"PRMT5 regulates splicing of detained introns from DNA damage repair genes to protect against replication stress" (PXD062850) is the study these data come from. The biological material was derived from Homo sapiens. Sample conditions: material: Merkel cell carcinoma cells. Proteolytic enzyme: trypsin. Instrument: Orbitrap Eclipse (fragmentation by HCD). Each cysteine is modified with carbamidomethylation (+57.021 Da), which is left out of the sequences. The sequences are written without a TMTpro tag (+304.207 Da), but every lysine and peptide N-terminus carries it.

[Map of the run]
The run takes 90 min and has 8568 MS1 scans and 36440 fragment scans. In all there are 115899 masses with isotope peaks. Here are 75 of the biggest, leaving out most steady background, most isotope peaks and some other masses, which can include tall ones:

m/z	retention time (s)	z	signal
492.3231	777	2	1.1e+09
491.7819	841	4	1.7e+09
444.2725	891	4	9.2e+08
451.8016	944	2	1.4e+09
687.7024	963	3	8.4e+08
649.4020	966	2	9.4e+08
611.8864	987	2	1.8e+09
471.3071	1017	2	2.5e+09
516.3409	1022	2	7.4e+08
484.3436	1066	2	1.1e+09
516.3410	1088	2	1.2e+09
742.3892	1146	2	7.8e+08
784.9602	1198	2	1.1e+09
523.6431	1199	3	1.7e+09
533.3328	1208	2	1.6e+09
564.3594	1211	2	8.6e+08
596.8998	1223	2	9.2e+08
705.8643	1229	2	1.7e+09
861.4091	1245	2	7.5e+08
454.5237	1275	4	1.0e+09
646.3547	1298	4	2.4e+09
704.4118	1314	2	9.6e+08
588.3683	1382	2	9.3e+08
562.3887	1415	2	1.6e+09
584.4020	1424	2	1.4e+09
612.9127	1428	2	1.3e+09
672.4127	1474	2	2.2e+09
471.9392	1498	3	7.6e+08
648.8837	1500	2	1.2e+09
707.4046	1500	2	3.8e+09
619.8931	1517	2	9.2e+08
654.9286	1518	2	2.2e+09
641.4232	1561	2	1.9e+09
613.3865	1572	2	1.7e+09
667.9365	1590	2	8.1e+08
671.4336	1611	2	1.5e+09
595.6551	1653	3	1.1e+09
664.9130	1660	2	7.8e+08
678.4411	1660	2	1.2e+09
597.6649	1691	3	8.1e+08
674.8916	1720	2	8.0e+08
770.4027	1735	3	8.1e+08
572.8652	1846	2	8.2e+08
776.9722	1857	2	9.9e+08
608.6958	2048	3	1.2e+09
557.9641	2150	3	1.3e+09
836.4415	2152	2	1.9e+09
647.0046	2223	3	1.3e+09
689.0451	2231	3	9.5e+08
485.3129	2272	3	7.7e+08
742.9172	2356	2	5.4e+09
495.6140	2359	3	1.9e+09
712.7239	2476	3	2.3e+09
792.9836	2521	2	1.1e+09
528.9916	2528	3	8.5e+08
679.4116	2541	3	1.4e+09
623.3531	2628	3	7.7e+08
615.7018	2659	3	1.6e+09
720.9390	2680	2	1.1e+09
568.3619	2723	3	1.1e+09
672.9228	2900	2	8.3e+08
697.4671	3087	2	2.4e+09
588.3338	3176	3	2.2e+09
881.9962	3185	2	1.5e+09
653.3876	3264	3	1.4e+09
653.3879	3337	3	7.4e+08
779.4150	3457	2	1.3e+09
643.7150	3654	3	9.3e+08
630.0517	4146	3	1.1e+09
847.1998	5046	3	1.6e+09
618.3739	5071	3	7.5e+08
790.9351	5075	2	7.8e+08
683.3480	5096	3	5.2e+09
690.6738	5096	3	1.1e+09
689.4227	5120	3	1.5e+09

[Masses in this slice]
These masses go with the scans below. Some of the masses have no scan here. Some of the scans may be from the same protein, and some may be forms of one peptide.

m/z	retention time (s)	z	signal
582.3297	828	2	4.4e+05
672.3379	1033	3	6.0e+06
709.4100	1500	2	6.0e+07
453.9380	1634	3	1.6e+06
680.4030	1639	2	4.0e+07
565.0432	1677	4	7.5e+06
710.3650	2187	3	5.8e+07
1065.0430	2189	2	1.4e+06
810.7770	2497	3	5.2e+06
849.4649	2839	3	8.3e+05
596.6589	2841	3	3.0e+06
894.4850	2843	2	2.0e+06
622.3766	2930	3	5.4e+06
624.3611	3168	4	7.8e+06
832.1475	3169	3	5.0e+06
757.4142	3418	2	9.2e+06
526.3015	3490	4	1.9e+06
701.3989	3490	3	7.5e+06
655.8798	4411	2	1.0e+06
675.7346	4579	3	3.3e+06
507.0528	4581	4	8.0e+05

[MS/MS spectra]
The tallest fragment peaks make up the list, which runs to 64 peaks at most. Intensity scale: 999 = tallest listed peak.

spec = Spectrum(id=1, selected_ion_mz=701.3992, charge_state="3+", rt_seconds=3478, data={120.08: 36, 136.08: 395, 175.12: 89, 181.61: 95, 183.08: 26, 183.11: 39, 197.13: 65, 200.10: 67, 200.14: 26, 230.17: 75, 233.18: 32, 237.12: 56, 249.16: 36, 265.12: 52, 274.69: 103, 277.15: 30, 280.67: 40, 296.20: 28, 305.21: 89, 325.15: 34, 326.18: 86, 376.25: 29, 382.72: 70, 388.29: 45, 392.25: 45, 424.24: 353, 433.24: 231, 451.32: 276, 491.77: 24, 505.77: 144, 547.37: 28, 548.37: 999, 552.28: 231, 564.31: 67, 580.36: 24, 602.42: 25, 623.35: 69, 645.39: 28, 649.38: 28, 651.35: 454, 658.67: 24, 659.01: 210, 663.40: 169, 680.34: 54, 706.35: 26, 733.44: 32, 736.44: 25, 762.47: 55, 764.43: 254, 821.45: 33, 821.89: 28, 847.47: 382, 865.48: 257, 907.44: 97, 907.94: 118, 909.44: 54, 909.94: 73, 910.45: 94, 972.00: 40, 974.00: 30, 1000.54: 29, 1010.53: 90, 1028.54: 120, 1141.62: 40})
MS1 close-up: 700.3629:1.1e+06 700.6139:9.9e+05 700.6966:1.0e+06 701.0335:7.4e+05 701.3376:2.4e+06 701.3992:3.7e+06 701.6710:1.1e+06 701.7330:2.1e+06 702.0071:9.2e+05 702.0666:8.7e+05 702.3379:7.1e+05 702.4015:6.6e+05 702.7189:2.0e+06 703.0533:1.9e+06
Possible sequences: {"SCVITYLAQVDPK": 0.99}
From: START domain-containing protein 10 (STARD10, Q9Y365)
Peaks accounted for: y1 +K = 451.32; y2 +P = 548.37; y2 2+ = 274.69; y3 +D = 663.40; y4 +V = 762.47; b1 +S = 392.25; b2 +C = 552.28; b3 +V = 651.35; b4 +I = 764.43; b5 +T = 865.48; b6 +Y = 1028.54; b7 +L = 1141.62; y3-H2O = 645.39; b5-H2O = 847.47; b6-H2O = 1010.53; a3 = 623.35; a4 = 736.44; a6 = 1000.54; int. AQ = 200.10; int. TY-CO = 237.12; int. YL-CO = 249.16; int. TY = 265.12; int. YL = 277.15; imm. Y = 136.08; tag ion = 305.21

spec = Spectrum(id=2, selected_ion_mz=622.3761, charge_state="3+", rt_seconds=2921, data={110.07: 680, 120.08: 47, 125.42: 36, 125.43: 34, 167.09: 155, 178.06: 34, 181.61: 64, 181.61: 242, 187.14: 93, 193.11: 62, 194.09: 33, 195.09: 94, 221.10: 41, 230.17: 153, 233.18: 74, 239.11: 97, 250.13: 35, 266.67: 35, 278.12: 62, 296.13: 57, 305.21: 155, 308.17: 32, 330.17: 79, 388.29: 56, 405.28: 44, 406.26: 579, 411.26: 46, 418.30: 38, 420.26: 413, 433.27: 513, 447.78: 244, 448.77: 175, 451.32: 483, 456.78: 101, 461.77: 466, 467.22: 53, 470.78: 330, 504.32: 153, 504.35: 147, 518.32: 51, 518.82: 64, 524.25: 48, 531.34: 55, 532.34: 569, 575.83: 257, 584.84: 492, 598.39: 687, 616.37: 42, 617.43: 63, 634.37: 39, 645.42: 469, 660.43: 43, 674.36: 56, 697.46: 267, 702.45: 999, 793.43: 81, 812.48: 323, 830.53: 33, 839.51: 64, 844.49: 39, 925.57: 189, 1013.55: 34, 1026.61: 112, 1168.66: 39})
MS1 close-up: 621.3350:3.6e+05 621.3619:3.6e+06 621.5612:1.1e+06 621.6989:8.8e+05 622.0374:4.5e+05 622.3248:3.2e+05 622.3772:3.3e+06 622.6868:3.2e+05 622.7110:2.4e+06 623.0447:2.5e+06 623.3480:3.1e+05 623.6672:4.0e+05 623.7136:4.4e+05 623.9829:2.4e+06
Possible sequences: {"QVLGHTLDVFK": 0.99}
From: DNA topoisomerase 3-beta-1 (TOP3B, O95985)
Peaks accounted for: y1 +K = 451.32; y2 +F = 598.39; y3 +V = 697.46; y4 +D = 812.48; y5 +L = 925.57; y6 +T = 1026.61; b1 +Q = 433.27; b2 +V = 532.34; b3 +L = 645.42; b4 +G = 702.45; b5 +H = 839.51; b5 2+ = 420.26; b6 2+ +T = 470.78; b8 +LD = 1168.66; b8 2+ = 584.84; b9 2+ +V = 634.37; b6-H2O 2+ = 461.77; b7-H2O 2+ = 518.32; b8-H2O 2+ = 575.83; a1 = 405.28; a2 = 504.35; a3 = 617.43; precursor-H2O 3+ = 616.37; int. GH-CO = 167.09; int. GH = 195.09; int. HT-H2O = 221.10; int. HT = 239.11; int. GHT-H2O = 278.12; int. GHT = 296.13; int. LGH = 308.17; int. TLD = 330.17; int. HTLD = 467.22; imm. H = 110.07; imm. F = 120.08; tag ion = 305.21; b7-H2O 2+ M+1 = 518.82

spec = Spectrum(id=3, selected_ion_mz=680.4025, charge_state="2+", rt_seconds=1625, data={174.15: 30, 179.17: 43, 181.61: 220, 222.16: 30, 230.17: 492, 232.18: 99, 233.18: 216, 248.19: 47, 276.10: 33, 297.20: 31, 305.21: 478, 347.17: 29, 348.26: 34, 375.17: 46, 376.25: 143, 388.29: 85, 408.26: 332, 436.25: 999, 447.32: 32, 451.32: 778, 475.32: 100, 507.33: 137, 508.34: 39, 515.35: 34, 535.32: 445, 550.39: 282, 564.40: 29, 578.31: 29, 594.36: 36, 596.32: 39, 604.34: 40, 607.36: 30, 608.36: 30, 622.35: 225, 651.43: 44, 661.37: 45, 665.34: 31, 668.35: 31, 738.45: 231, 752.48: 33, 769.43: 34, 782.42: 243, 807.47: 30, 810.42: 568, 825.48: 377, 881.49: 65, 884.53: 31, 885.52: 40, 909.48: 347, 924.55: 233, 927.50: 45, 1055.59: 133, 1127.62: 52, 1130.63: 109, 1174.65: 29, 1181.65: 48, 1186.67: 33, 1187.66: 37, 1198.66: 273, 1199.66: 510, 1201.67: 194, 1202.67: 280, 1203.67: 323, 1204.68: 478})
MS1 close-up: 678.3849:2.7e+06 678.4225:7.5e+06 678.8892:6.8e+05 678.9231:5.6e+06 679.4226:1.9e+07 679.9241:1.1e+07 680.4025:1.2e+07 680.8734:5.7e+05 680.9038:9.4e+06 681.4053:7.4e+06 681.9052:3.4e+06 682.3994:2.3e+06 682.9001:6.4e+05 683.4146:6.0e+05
Possible sequences: {"MVSGMVK": 0.98}
From: Lysine--tRNA ligase (KARS1, Q15046)
Peaks accounted for: y1 +K = 451.32; y2 +V = 550.39; y4 +GM = 738.45; y5 +S = 825.48; y6 +V = 924.55; b1 +M = 436.25; b2 +V = 535.32; b3 +S = 622.35; b5 +GM = 810.42; b6 +V = 909.48; y5-H2O = 807.47; b3-H2O = 604.34; b4-H2O = 661.37; a1 = 408.26; a2 = 507.33; a3 = 594.36; a5 = 782.42; a6 = 881.49; int. SGM = 276.10; int. VSGM = 375.17; tag ion = 305.21

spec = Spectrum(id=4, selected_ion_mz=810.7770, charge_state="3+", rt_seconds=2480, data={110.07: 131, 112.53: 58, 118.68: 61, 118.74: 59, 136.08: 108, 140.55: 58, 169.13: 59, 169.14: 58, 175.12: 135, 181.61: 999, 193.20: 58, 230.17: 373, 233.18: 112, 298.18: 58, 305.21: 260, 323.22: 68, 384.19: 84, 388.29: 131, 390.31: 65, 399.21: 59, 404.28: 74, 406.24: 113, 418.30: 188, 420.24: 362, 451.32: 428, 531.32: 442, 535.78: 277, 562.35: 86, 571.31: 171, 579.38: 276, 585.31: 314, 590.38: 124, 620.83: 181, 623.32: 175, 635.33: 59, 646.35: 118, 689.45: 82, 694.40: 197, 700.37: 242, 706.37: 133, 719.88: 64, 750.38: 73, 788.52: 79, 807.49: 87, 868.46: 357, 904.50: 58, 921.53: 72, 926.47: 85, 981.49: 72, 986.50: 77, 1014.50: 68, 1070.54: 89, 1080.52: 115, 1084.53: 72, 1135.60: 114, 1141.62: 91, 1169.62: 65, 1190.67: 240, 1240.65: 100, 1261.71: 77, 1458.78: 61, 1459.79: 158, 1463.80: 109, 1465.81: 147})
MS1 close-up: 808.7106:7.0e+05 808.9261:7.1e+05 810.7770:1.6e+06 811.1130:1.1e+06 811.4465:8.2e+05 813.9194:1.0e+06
Possible sequences: {"IW[Dioxidation]RDYVAPTANLDQK": 0.85}
From: Staphylococcal nuclease domain-containing protein 1 (SND1, Q7KZF4)
Peaks accounted for: y1 +K = 451.32; y2 +Q = 579.38; y3 +D = 694.40; y4 +L = 807.49; y5 +N = 921.53; y8 +PTA = 1190.67; y9 +A = 1261.71; b1 +I = 418.30; b5 = 1070.54; b5 2+ = 535.78; b6 +V = 1169.62; b6 2+ = 585.31; b7 +A = 1240.65; b7 2+ = 620.83; b9 2+ +PT = 719.88; b13 2+ = 926.47; y2-NH3 = 562.35; y5-NH3 = 904.50; a1 = 390.31; a6 = 1141.62; int. PTAN = 384.19; imm. Y = 136.08; tag ion = 305.21

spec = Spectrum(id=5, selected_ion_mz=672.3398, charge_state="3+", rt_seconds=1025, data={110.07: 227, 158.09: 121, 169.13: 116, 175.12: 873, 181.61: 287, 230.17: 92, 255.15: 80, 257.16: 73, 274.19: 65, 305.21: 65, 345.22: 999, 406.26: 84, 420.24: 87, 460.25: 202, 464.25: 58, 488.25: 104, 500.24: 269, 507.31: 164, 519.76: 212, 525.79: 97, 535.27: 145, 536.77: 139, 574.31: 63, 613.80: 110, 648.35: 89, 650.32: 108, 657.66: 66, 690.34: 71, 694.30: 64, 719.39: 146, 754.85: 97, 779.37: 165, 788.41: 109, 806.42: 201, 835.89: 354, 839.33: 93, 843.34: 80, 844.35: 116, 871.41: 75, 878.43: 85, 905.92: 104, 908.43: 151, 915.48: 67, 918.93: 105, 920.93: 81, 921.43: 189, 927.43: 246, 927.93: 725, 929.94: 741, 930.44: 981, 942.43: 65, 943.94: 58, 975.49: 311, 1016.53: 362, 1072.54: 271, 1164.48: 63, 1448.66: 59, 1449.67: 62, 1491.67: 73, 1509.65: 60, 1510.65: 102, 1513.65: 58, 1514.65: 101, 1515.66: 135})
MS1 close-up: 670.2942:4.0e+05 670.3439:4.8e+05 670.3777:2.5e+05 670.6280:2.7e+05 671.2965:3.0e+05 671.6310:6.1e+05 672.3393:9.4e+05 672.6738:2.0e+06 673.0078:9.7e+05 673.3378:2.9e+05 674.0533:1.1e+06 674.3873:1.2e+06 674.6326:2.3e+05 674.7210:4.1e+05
Possible sequences: {"N[Deamidated]DIASHPPVEGSYAPR": 0.90}
From: Staphylococcal nuclease domain-containing protein 1 (SND1, Q7KZF4)
Peaks accounted for: y1 +R = 175.12; y6 = 650.32; y7 +E = 779.37; y8 +V = 878.43; y9 +P = 975.49; y9 2+ = 488.25; y10 +P = 1072.54; y10 2+ = 536.77; b1 +N[Deamidated] = 420.24; b2 +D = 535.27; b3 +I = 648.35; b4 +A = 719.39; b5 +S = 806.42; y1-NH3 = 158.09; y2-NH3 = 255.15; b5-H2O = 788.41; imm. H = 110.07; tag ion = 305.21

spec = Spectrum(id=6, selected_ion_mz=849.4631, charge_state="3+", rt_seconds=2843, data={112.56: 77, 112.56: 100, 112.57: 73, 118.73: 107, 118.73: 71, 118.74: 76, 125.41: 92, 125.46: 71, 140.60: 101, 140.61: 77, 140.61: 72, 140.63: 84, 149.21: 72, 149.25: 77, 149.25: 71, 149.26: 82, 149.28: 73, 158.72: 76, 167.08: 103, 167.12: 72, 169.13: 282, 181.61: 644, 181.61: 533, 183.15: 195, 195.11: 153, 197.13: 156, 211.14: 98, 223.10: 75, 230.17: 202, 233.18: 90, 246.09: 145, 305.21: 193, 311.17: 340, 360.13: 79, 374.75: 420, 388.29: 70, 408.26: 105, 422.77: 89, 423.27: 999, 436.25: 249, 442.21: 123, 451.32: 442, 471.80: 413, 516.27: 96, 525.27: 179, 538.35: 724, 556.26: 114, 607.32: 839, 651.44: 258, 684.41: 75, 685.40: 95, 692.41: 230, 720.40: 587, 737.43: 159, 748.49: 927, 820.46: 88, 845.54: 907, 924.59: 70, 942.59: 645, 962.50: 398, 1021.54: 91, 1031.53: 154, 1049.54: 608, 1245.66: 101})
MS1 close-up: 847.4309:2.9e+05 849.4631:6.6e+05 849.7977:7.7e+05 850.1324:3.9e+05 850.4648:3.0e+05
Possible sequences: {"MGNLQNSPVNMNPPPLSK": 0.99}
From: Nuclear receptor coactivator 2 (NCOA2, Q15596)
Peaks accounted for: y1 +K = 451.32; y2 +S = 538.35; y3 +L = 651.44; y4 +P = 748.49; y4 2+ = 374.75; y5 +P = 845.54; y5 2+ = 423.27; y6 +P = 942.59; y6 2+ = 471.80; b1 +M = 436.25; b3 +GN = 607.32; b4 +L = 720.40; b6 +QN = 962.50; b7 +S = 1049.54; b9 +PV = 1245.66; y6-H2O = 924.59; b7-H2O = 1031.53; a1 = 408.26; a4 = 692.41; a7 = 1021.54; int. PP-CO = 167.12; int. PV-CO = 169.13; int. PL-CO = 183.15; int. PP = 195.11; int. PV = 197.13; int. PL = 211.14; int. NM = 246.09; int. PVN = 311.17; int. NMN = 360.13; int. PVNM = 442.21; int. PVNMN = 556.26; tag ion = 305.21

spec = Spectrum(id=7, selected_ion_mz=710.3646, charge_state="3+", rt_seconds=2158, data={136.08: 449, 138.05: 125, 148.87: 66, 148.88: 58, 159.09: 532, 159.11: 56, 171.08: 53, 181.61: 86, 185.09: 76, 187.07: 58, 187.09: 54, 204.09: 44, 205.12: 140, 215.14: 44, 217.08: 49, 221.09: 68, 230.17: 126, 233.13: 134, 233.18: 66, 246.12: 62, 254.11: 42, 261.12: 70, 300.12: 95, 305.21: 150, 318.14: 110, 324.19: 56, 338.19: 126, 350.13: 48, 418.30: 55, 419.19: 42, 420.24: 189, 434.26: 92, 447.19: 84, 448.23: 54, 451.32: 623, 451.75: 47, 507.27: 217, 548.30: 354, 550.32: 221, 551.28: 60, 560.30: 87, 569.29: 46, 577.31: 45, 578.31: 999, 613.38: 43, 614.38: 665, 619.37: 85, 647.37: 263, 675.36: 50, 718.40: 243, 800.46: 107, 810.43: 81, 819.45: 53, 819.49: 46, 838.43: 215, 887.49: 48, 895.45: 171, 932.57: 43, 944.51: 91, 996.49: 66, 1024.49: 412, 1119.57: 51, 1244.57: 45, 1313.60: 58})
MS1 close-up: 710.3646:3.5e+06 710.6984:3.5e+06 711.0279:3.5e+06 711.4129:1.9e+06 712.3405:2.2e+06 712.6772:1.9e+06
Possible sequences: {"ENVATTDTLESTTVGTSV": 0.90}
From: Lysine--tRNA ligase (KARS1, Q15046)
Peaks accounted for: y2 +SV = 205.12; b1 +E = 434.26; b2 +N = 548.30; b3 +V = 647.37; b4 +A = 718.40; b5 +T = 819.45; a3 = 619.37; tag ion = 305.21
Probably mixed in: DSAPYGEYGSWYK [z=3] - y1 = 451.32; b2 = 507.27; b3 = 578.31; y2 = 614.38; b4 = 675.36; y3 = 800.46; b5 = 838.43; y4 = 887.49; b6 = 895.45; y5 = 944.51; b7 = 1024.49; b9 = 1244.57

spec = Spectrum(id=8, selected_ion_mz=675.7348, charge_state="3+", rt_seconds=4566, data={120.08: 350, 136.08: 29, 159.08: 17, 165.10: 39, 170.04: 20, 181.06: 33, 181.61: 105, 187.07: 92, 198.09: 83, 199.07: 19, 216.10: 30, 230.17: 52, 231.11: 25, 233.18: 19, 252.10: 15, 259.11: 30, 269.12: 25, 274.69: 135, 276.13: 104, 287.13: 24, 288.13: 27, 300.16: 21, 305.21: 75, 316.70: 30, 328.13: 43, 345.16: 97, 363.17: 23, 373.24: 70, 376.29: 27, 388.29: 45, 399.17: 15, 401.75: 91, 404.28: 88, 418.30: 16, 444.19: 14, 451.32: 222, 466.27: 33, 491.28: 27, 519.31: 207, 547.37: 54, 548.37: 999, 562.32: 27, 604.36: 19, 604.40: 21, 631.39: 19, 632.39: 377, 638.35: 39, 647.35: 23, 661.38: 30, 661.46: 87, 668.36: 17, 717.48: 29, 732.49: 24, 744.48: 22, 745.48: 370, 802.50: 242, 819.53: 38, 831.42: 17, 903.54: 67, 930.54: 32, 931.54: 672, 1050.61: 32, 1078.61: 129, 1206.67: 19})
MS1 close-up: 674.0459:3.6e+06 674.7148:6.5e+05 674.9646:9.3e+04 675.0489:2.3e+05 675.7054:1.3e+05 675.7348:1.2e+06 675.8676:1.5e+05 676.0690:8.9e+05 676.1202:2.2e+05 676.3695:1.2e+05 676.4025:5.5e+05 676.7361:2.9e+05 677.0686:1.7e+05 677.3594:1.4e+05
Possible sequences: {"VDLLGEFQSALPK": 0.99}
From: Interferon-stimulated 20 kDa exonuclease-like 2 (ISG20L2, Q9H9L3)
Peaks accounted for: y1 +K = 451.32; y2 +P = 548.37; y2 2+ = 274.69; y3 +L = 661.46; y4 +A = 732.49; y5 +S = 819.53; b1 +V = 404.28; b2 +D = 519.31; b3 +L = 632.39; b4 +L = 745.48; b5 +G = 802.50; b6 +E = 931.54; b7 +F = 1078.61; b8 +Q = 1206.67; y5-NH3 2+ = 401.75; a1 = 376.29; a3 = 604.40; a4 = 717.48; a6 = 903.54; a7 = 1050.61; int. SA = 159.08; int. GE = 187.07; int. QS-H2O = 198.09; int. QS = 216.10; int. QSA-H2O = 269.12; int. FQ = 276.13; int. QSA = 287.13; int. LGE = 300.16; int. FQS-H2O = 345.16; int. FQS = 363.17; imm. F = 120.08; tag ion = 305.21

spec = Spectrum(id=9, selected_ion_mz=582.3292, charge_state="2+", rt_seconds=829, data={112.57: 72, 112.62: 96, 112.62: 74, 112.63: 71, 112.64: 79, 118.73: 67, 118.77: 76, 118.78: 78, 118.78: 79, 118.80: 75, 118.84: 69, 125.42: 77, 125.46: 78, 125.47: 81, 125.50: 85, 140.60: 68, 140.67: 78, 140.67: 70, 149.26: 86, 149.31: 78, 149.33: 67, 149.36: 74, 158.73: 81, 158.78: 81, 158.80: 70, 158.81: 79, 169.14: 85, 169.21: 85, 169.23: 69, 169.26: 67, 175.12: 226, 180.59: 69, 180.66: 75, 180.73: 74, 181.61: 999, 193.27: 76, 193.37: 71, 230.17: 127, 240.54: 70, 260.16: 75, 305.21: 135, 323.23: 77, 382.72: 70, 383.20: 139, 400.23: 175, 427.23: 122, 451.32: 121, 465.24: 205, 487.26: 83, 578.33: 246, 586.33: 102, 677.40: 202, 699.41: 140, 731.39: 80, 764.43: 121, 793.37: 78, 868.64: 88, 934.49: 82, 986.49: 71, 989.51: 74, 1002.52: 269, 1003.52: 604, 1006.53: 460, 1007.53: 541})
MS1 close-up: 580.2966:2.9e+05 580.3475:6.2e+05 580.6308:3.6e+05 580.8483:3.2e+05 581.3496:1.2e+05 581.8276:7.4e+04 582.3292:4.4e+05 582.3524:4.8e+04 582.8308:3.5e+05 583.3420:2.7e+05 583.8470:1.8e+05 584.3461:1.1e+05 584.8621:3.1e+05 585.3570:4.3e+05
Possible sequences: {"CIVSPAGR": 0.99}
From: Lysophospholipase-like protein 1 (LYPLAL1, Q5VWZ2)
Peaks accounted for: y1 +R = 175.12; y4 +PAG = 400.23; y5 +S = 487.26; y6 +V = 586.33; y7 +I = 699.41; b1 +C = 465.24; b2 +I = 578.33; b3 +V = 677.40; b4 +S = 764.43; y4-NH3 = 383.20; tag ion = 305.21

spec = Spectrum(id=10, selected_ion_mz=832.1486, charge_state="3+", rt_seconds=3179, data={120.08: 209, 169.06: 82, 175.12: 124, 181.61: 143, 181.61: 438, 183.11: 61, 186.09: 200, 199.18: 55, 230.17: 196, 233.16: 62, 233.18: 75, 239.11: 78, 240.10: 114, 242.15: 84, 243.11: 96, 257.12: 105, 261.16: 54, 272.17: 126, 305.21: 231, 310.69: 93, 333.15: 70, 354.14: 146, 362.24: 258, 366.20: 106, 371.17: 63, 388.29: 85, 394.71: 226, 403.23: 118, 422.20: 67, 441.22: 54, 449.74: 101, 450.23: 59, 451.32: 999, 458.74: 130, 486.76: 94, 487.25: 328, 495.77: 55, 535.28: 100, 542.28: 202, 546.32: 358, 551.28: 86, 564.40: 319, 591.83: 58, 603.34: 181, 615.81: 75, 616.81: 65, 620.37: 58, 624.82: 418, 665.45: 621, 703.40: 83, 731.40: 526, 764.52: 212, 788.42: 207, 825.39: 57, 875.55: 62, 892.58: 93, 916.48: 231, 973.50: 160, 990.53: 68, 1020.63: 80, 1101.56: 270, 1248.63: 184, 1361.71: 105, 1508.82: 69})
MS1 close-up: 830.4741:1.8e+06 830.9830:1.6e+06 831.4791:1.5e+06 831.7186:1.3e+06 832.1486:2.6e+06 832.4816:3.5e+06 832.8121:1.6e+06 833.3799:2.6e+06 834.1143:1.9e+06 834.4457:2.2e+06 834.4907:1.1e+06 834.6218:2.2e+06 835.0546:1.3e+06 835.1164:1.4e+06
Possible sequences: {"GPSGQGQGQFLIQQVTLK": 0.99}
From: Mannosyl-oligosaccharide glucosidase (MOGS, Q13724)
Peaks accounted for: y1 +K = 451.32; y2 +L = 564.40; y3 +T = 665.45; y4 +V = 764.52; y5 +Q = 892.58; y6 +Q = 1020.63; b1 +G = 362.24; b3 +PS = 546.32; b4 +G = 603.34; b5 +Q = 731.40; b6 +G = 788.42; b7 +Q = 916.48; b8 +G = 973.50; b9 +Q = 1101.56; b10 +F = 1248.63; b11 +L = 1361.71; y5-NH3 = 875.55; a5 = 703.40; int. GQ = 186.09; int. FL-CO = 233.16; int. IQ = 242.15; int. GQG = 243.11; int. QQ = 257.12; int. FL = 261.16; int. GQF = 333.15; int. GQGQ = 371.17; imm. F = 120.08; tag ion = 305.21

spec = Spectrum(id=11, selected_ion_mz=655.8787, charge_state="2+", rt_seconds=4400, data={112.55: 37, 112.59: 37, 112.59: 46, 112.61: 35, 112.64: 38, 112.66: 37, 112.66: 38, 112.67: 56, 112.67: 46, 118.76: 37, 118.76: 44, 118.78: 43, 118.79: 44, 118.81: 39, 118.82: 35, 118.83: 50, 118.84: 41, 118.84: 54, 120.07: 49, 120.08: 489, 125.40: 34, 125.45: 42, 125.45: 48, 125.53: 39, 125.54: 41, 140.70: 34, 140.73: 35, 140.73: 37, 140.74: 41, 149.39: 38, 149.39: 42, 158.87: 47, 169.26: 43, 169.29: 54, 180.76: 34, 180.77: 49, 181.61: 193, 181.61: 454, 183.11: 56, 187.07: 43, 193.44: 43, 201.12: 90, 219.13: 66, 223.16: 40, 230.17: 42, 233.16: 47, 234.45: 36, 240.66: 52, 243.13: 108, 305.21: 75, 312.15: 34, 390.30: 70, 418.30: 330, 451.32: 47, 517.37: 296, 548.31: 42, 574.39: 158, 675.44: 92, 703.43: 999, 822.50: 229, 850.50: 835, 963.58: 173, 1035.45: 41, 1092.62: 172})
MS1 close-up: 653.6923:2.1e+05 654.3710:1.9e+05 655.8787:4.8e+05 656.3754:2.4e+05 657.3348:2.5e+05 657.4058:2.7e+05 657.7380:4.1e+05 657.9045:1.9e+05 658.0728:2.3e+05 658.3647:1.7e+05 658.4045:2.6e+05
Possible sequences: {"LVGEFLEVT": 0.99}
From: Lysine--tRNA ligase (KARS1, Q15046)
Peaks accounted for: y1 +T = 120.07; y2 +V = 219.13; b1 +L = 418.30; b2 +V = 517.37; b3 +G = 574.39; b4 +E = 703.43; b5 +F = 850.50; b6 +L = 963.58; b7 +E = 1092.62; y2-H2O = 201.12; a1 = 390.30; a4 = 675.44; a5 = 822.50; int. GE = 187.07; int. LE = 243.13; imm. F = 120.08; tag ion = 305.21

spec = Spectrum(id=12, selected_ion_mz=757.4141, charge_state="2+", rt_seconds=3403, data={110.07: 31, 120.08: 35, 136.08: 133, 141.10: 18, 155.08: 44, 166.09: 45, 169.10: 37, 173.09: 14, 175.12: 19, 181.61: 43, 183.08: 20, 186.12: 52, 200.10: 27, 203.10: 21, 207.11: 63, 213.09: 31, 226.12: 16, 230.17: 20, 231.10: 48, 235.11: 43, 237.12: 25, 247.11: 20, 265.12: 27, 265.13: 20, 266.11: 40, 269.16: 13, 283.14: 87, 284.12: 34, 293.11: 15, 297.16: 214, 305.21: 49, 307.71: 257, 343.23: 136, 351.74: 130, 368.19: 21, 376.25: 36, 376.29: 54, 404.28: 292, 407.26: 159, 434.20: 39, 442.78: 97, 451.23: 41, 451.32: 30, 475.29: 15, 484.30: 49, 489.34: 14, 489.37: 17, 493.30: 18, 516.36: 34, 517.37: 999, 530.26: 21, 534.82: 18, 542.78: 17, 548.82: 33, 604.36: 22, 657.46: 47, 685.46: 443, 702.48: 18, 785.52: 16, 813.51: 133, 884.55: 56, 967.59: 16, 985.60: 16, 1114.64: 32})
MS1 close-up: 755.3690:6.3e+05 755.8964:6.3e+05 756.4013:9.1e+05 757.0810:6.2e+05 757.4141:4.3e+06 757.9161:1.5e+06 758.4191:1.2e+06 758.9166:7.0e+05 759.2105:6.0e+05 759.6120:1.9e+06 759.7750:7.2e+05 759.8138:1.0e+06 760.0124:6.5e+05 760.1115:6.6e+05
Possible sequences: {"VLPAQATEYAF": 0.99}
From: Staphylococcal nuclease domain-containing protein 1 (SND1, Q7KZF4)
Peaks accounted for: y1 +F = 166.09; y2 +A = 237.12; b1 +V = 404.28; b2 +L = 517.37; b4 +PA = 685.46; b5 +Q = 813.51; b6 +A = 884.55; b7 +T = 985.60; b8 +E = 1114.64; b7-H2O = 967.59; a1 = 376.29; a2 = 489.37; a4 = 657.46; a5 = 785.52; int. PA-CO = 141.10; int. AT-H2O = 155.08; int. PA = 169.10; int. AT = 173.09; int. AQ = 200.10; int. TE-CO = 203.10; int. YA-CO = 207.11; int. TE-H2O = 213.09; int. TE = 231.10; int. YA = 235.11; int. EY-CO = 265.12; int. EY = 293.11; int. PAQ = 297.16; int. PAQA = 368.19; imm. F = 120.08; imm. Y = 136.08; tag ion = 305.21

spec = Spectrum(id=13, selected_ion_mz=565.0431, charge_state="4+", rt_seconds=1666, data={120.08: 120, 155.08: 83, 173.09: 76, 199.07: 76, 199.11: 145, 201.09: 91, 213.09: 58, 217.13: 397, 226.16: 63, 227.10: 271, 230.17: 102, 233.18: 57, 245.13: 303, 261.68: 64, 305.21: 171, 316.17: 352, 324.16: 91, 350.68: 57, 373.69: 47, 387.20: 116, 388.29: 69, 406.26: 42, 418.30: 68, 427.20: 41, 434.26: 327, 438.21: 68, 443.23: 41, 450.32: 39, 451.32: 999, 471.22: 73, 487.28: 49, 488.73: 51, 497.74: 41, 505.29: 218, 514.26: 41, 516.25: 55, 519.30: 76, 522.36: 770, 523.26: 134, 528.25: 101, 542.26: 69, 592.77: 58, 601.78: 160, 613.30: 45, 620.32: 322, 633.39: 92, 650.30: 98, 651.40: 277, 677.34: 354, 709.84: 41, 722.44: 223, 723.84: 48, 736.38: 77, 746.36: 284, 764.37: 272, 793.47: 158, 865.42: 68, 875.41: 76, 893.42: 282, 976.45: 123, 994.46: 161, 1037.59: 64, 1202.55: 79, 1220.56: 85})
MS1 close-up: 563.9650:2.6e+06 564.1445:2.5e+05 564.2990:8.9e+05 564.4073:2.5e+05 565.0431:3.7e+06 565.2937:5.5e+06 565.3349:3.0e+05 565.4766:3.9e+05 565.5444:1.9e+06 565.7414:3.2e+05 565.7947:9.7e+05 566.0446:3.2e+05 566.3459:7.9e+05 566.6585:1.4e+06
Possible sequences: {"EADGSETPEPFAAEAK": 0.99}
From: Staphylococcal nuclease domain-containing protein 1 (SND1, Q7KZF4)
Peaks accounted for: y1 +K = 451.32; y1 2+ = 226.16; y2 +A = 522.36; y2 2+ = 261.68; y3 +E = 651.40; y4 +A = 722.44; y5 +A = 793.47; y7 +PF = 1037.59; y7 2+ = 519.30; b1 +E = 434.26; b2 +A = 505.29; b3 +D = 620.32; b4 +G = 677.34; b5 +S = 764.37; b6 +E = 893.42; b7 +T = 994.46; b9 +PE = 1220.56; y3-H2O = 633.39; b2-H2O = 487.28; b5-H2O = 746.36; b6-H2O = 875.41; b7-H2O = 976.45; b9-H2O = 1202.55; a1 = 406.26; a5 = 736.38; a6 = 865.42; int. AE-CO = 173.09; int. TP = 199.11; int. AE = 201.09; int. PF-CO = 217.13; int. PE = 227.10; int. PF = 245.13; int. PFA = 316.17; int. PEP = 324.16; int. PFAA = 387.20; int. PEPF = 471.22; int. PFAAE = 516.25; int. PEPFA = 542.26; int. PEPFAA = 613.30; imm. F = 120.08; tag ion = 305.21

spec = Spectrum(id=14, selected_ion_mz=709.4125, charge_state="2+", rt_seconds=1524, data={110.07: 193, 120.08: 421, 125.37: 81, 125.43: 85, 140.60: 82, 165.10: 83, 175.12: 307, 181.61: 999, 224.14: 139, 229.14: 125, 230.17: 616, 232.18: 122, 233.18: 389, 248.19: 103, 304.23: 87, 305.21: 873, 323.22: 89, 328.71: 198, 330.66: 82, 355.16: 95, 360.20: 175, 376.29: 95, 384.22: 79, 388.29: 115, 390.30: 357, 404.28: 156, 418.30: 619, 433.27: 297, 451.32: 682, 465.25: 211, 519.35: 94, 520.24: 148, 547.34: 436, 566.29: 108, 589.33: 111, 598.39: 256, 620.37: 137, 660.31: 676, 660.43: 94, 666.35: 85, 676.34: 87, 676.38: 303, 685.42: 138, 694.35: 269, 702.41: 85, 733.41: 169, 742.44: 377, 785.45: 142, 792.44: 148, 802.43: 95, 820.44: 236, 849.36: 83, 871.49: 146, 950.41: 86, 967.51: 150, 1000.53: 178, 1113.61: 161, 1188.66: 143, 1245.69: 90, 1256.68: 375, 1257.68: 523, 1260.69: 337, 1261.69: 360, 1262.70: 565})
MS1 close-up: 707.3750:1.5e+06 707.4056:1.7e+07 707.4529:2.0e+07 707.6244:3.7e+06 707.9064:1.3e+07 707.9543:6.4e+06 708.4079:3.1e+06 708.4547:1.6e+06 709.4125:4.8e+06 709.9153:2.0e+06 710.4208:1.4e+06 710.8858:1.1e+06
Possible sequences: {"LEEGSFK": 0.99}
From: Transcription elongation factor A protein-like 1 (TCEAL1, Q15170)
Peaks accounted for: y1 +K = 451.32; y2 +F = 598.39; y3 +S = 685.42; y4 +G = 742.44; y5 +E = 871.49; y6 +E = 1000.53; b1 +L = 418.30; b2 +E = 547.34; b3 +E = 676.38; b4 +G = 733.41; b5 +S = 820.44; b6 +F = 967.51; b5-H2O = 802.43; a1 = 390.30; a2 = 519.35; a5 = 792.44; imm. F = 120.08; tag ion = 305.21

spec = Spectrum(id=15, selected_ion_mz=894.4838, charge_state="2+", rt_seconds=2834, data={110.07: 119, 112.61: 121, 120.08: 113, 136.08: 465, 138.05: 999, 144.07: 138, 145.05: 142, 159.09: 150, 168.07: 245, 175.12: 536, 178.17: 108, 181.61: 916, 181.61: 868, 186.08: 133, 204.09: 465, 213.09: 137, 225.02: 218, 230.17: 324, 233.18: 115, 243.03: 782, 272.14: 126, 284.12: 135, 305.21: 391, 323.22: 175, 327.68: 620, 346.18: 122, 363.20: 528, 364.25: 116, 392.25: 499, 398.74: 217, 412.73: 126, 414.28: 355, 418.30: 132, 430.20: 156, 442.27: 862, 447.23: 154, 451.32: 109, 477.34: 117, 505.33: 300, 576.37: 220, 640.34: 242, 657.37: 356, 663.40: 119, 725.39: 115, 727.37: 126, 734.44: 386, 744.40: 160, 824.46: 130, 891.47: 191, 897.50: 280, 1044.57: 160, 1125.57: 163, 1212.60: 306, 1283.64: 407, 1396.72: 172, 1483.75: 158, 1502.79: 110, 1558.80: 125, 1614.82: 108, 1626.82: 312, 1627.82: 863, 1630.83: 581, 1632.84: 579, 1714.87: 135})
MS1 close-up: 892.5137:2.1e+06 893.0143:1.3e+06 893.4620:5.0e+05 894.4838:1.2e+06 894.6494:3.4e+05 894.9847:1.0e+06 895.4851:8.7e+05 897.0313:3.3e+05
Possible sequences: {"SIASAYFSPLTGNR": 0.99}
From: WD repeat-containing protein 76 (WDR76, Q9H967)
Peaks accounted for: y1 +R = 175.12; y3 +GN = 346.18; y4 +T = 447.23; y6 +PL = 657.37; y7 +S = 744.40; y8 +F = 891.47; y10 +AY = 1125.57; y11 +S = 1212.60; y12 +A = 1283.64; y13 +I = 1396.72; b1 +S = 392.25; b2 +I = 505.33; b3 +A = 576.37; b4 +S = 663.40; b5 +A = 734.44; b6 +Y = 897.50; b7 +F = 1044.57; y2-NH3 = 272.14; y4-NH3 = 430.20; y6-NH3 = 640.34; y7-NH3 = 727.37; a1 = 364.25; a2 = 477.34; imm. F = 120.08; imm. Y = 136.08; tag ion = 305.21

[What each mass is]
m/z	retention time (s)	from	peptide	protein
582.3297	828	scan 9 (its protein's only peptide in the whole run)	CIVSPAGR	LYPLAL1 (rests on one peptide)
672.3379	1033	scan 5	N[Deamidated]DIASHPPVEGSYAPR	SND1
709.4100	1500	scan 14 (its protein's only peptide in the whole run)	LEEGSFK	TCEAL1 (rests on one peptide)
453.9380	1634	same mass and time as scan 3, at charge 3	MVSGMVK	KARS1
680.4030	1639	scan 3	MVSGMVK	KARS1
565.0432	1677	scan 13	EADGSETPEPFAAEAK	SND1
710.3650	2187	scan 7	ENVATTDTLESTTVGTSV	KARS1
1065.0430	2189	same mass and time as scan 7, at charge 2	ENVATTDTLESTTVGTSV	KARS1
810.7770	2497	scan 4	IW[Dioxidation]RDYVAPTANLDQK	SND1
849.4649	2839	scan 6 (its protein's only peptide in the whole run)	MGNLQNSPVNMNPPPLSK	NCOA2 (rests on one peptide)
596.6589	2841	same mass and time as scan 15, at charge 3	SIASAYFSPLTGNR	WDR76
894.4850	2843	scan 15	SIASAYFSPLTGNR	WDR76
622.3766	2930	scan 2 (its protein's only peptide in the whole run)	QVLGHTLDVFK	TOP3B (rests on one peptide)
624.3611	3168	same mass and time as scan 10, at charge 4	GPSGQGQGQFLIQQVTLK	MOGS
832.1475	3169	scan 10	GPSGQGQGQFLIQQVTLK	MOGS
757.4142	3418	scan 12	VLPAQATEYAF	SND1
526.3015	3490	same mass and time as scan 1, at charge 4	SCVITYLAQVDPK	STARD10
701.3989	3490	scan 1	SCVITYLAQVDPK	STARD10
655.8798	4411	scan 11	LVGEFLEVT	KARS1
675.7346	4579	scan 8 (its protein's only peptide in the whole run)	VDLLGEFQSALPK	ISG20L2 (rests on one peptide)
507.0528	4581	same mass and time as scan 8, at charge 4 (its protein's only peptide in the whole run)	VDLLGEFQSALPK	ISG20L2 (rests on one peptide)

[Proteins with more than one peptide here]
- Scans 3, 7 and 11: 3 peptides of Lysine--tRNA ligase (KARS1, Q15046). These scans cover residues 357-363, 447-455 and 580-597 of its 597 residues.
- Scans 4, 5, 12 and 13: 4 peptides of Staphylococcal nuclease domain-containing protein 1 (SND1, Q7KZF4). These scans cover residues 234-249, 325-339, 716-731 and 788-798 of its 910 residues.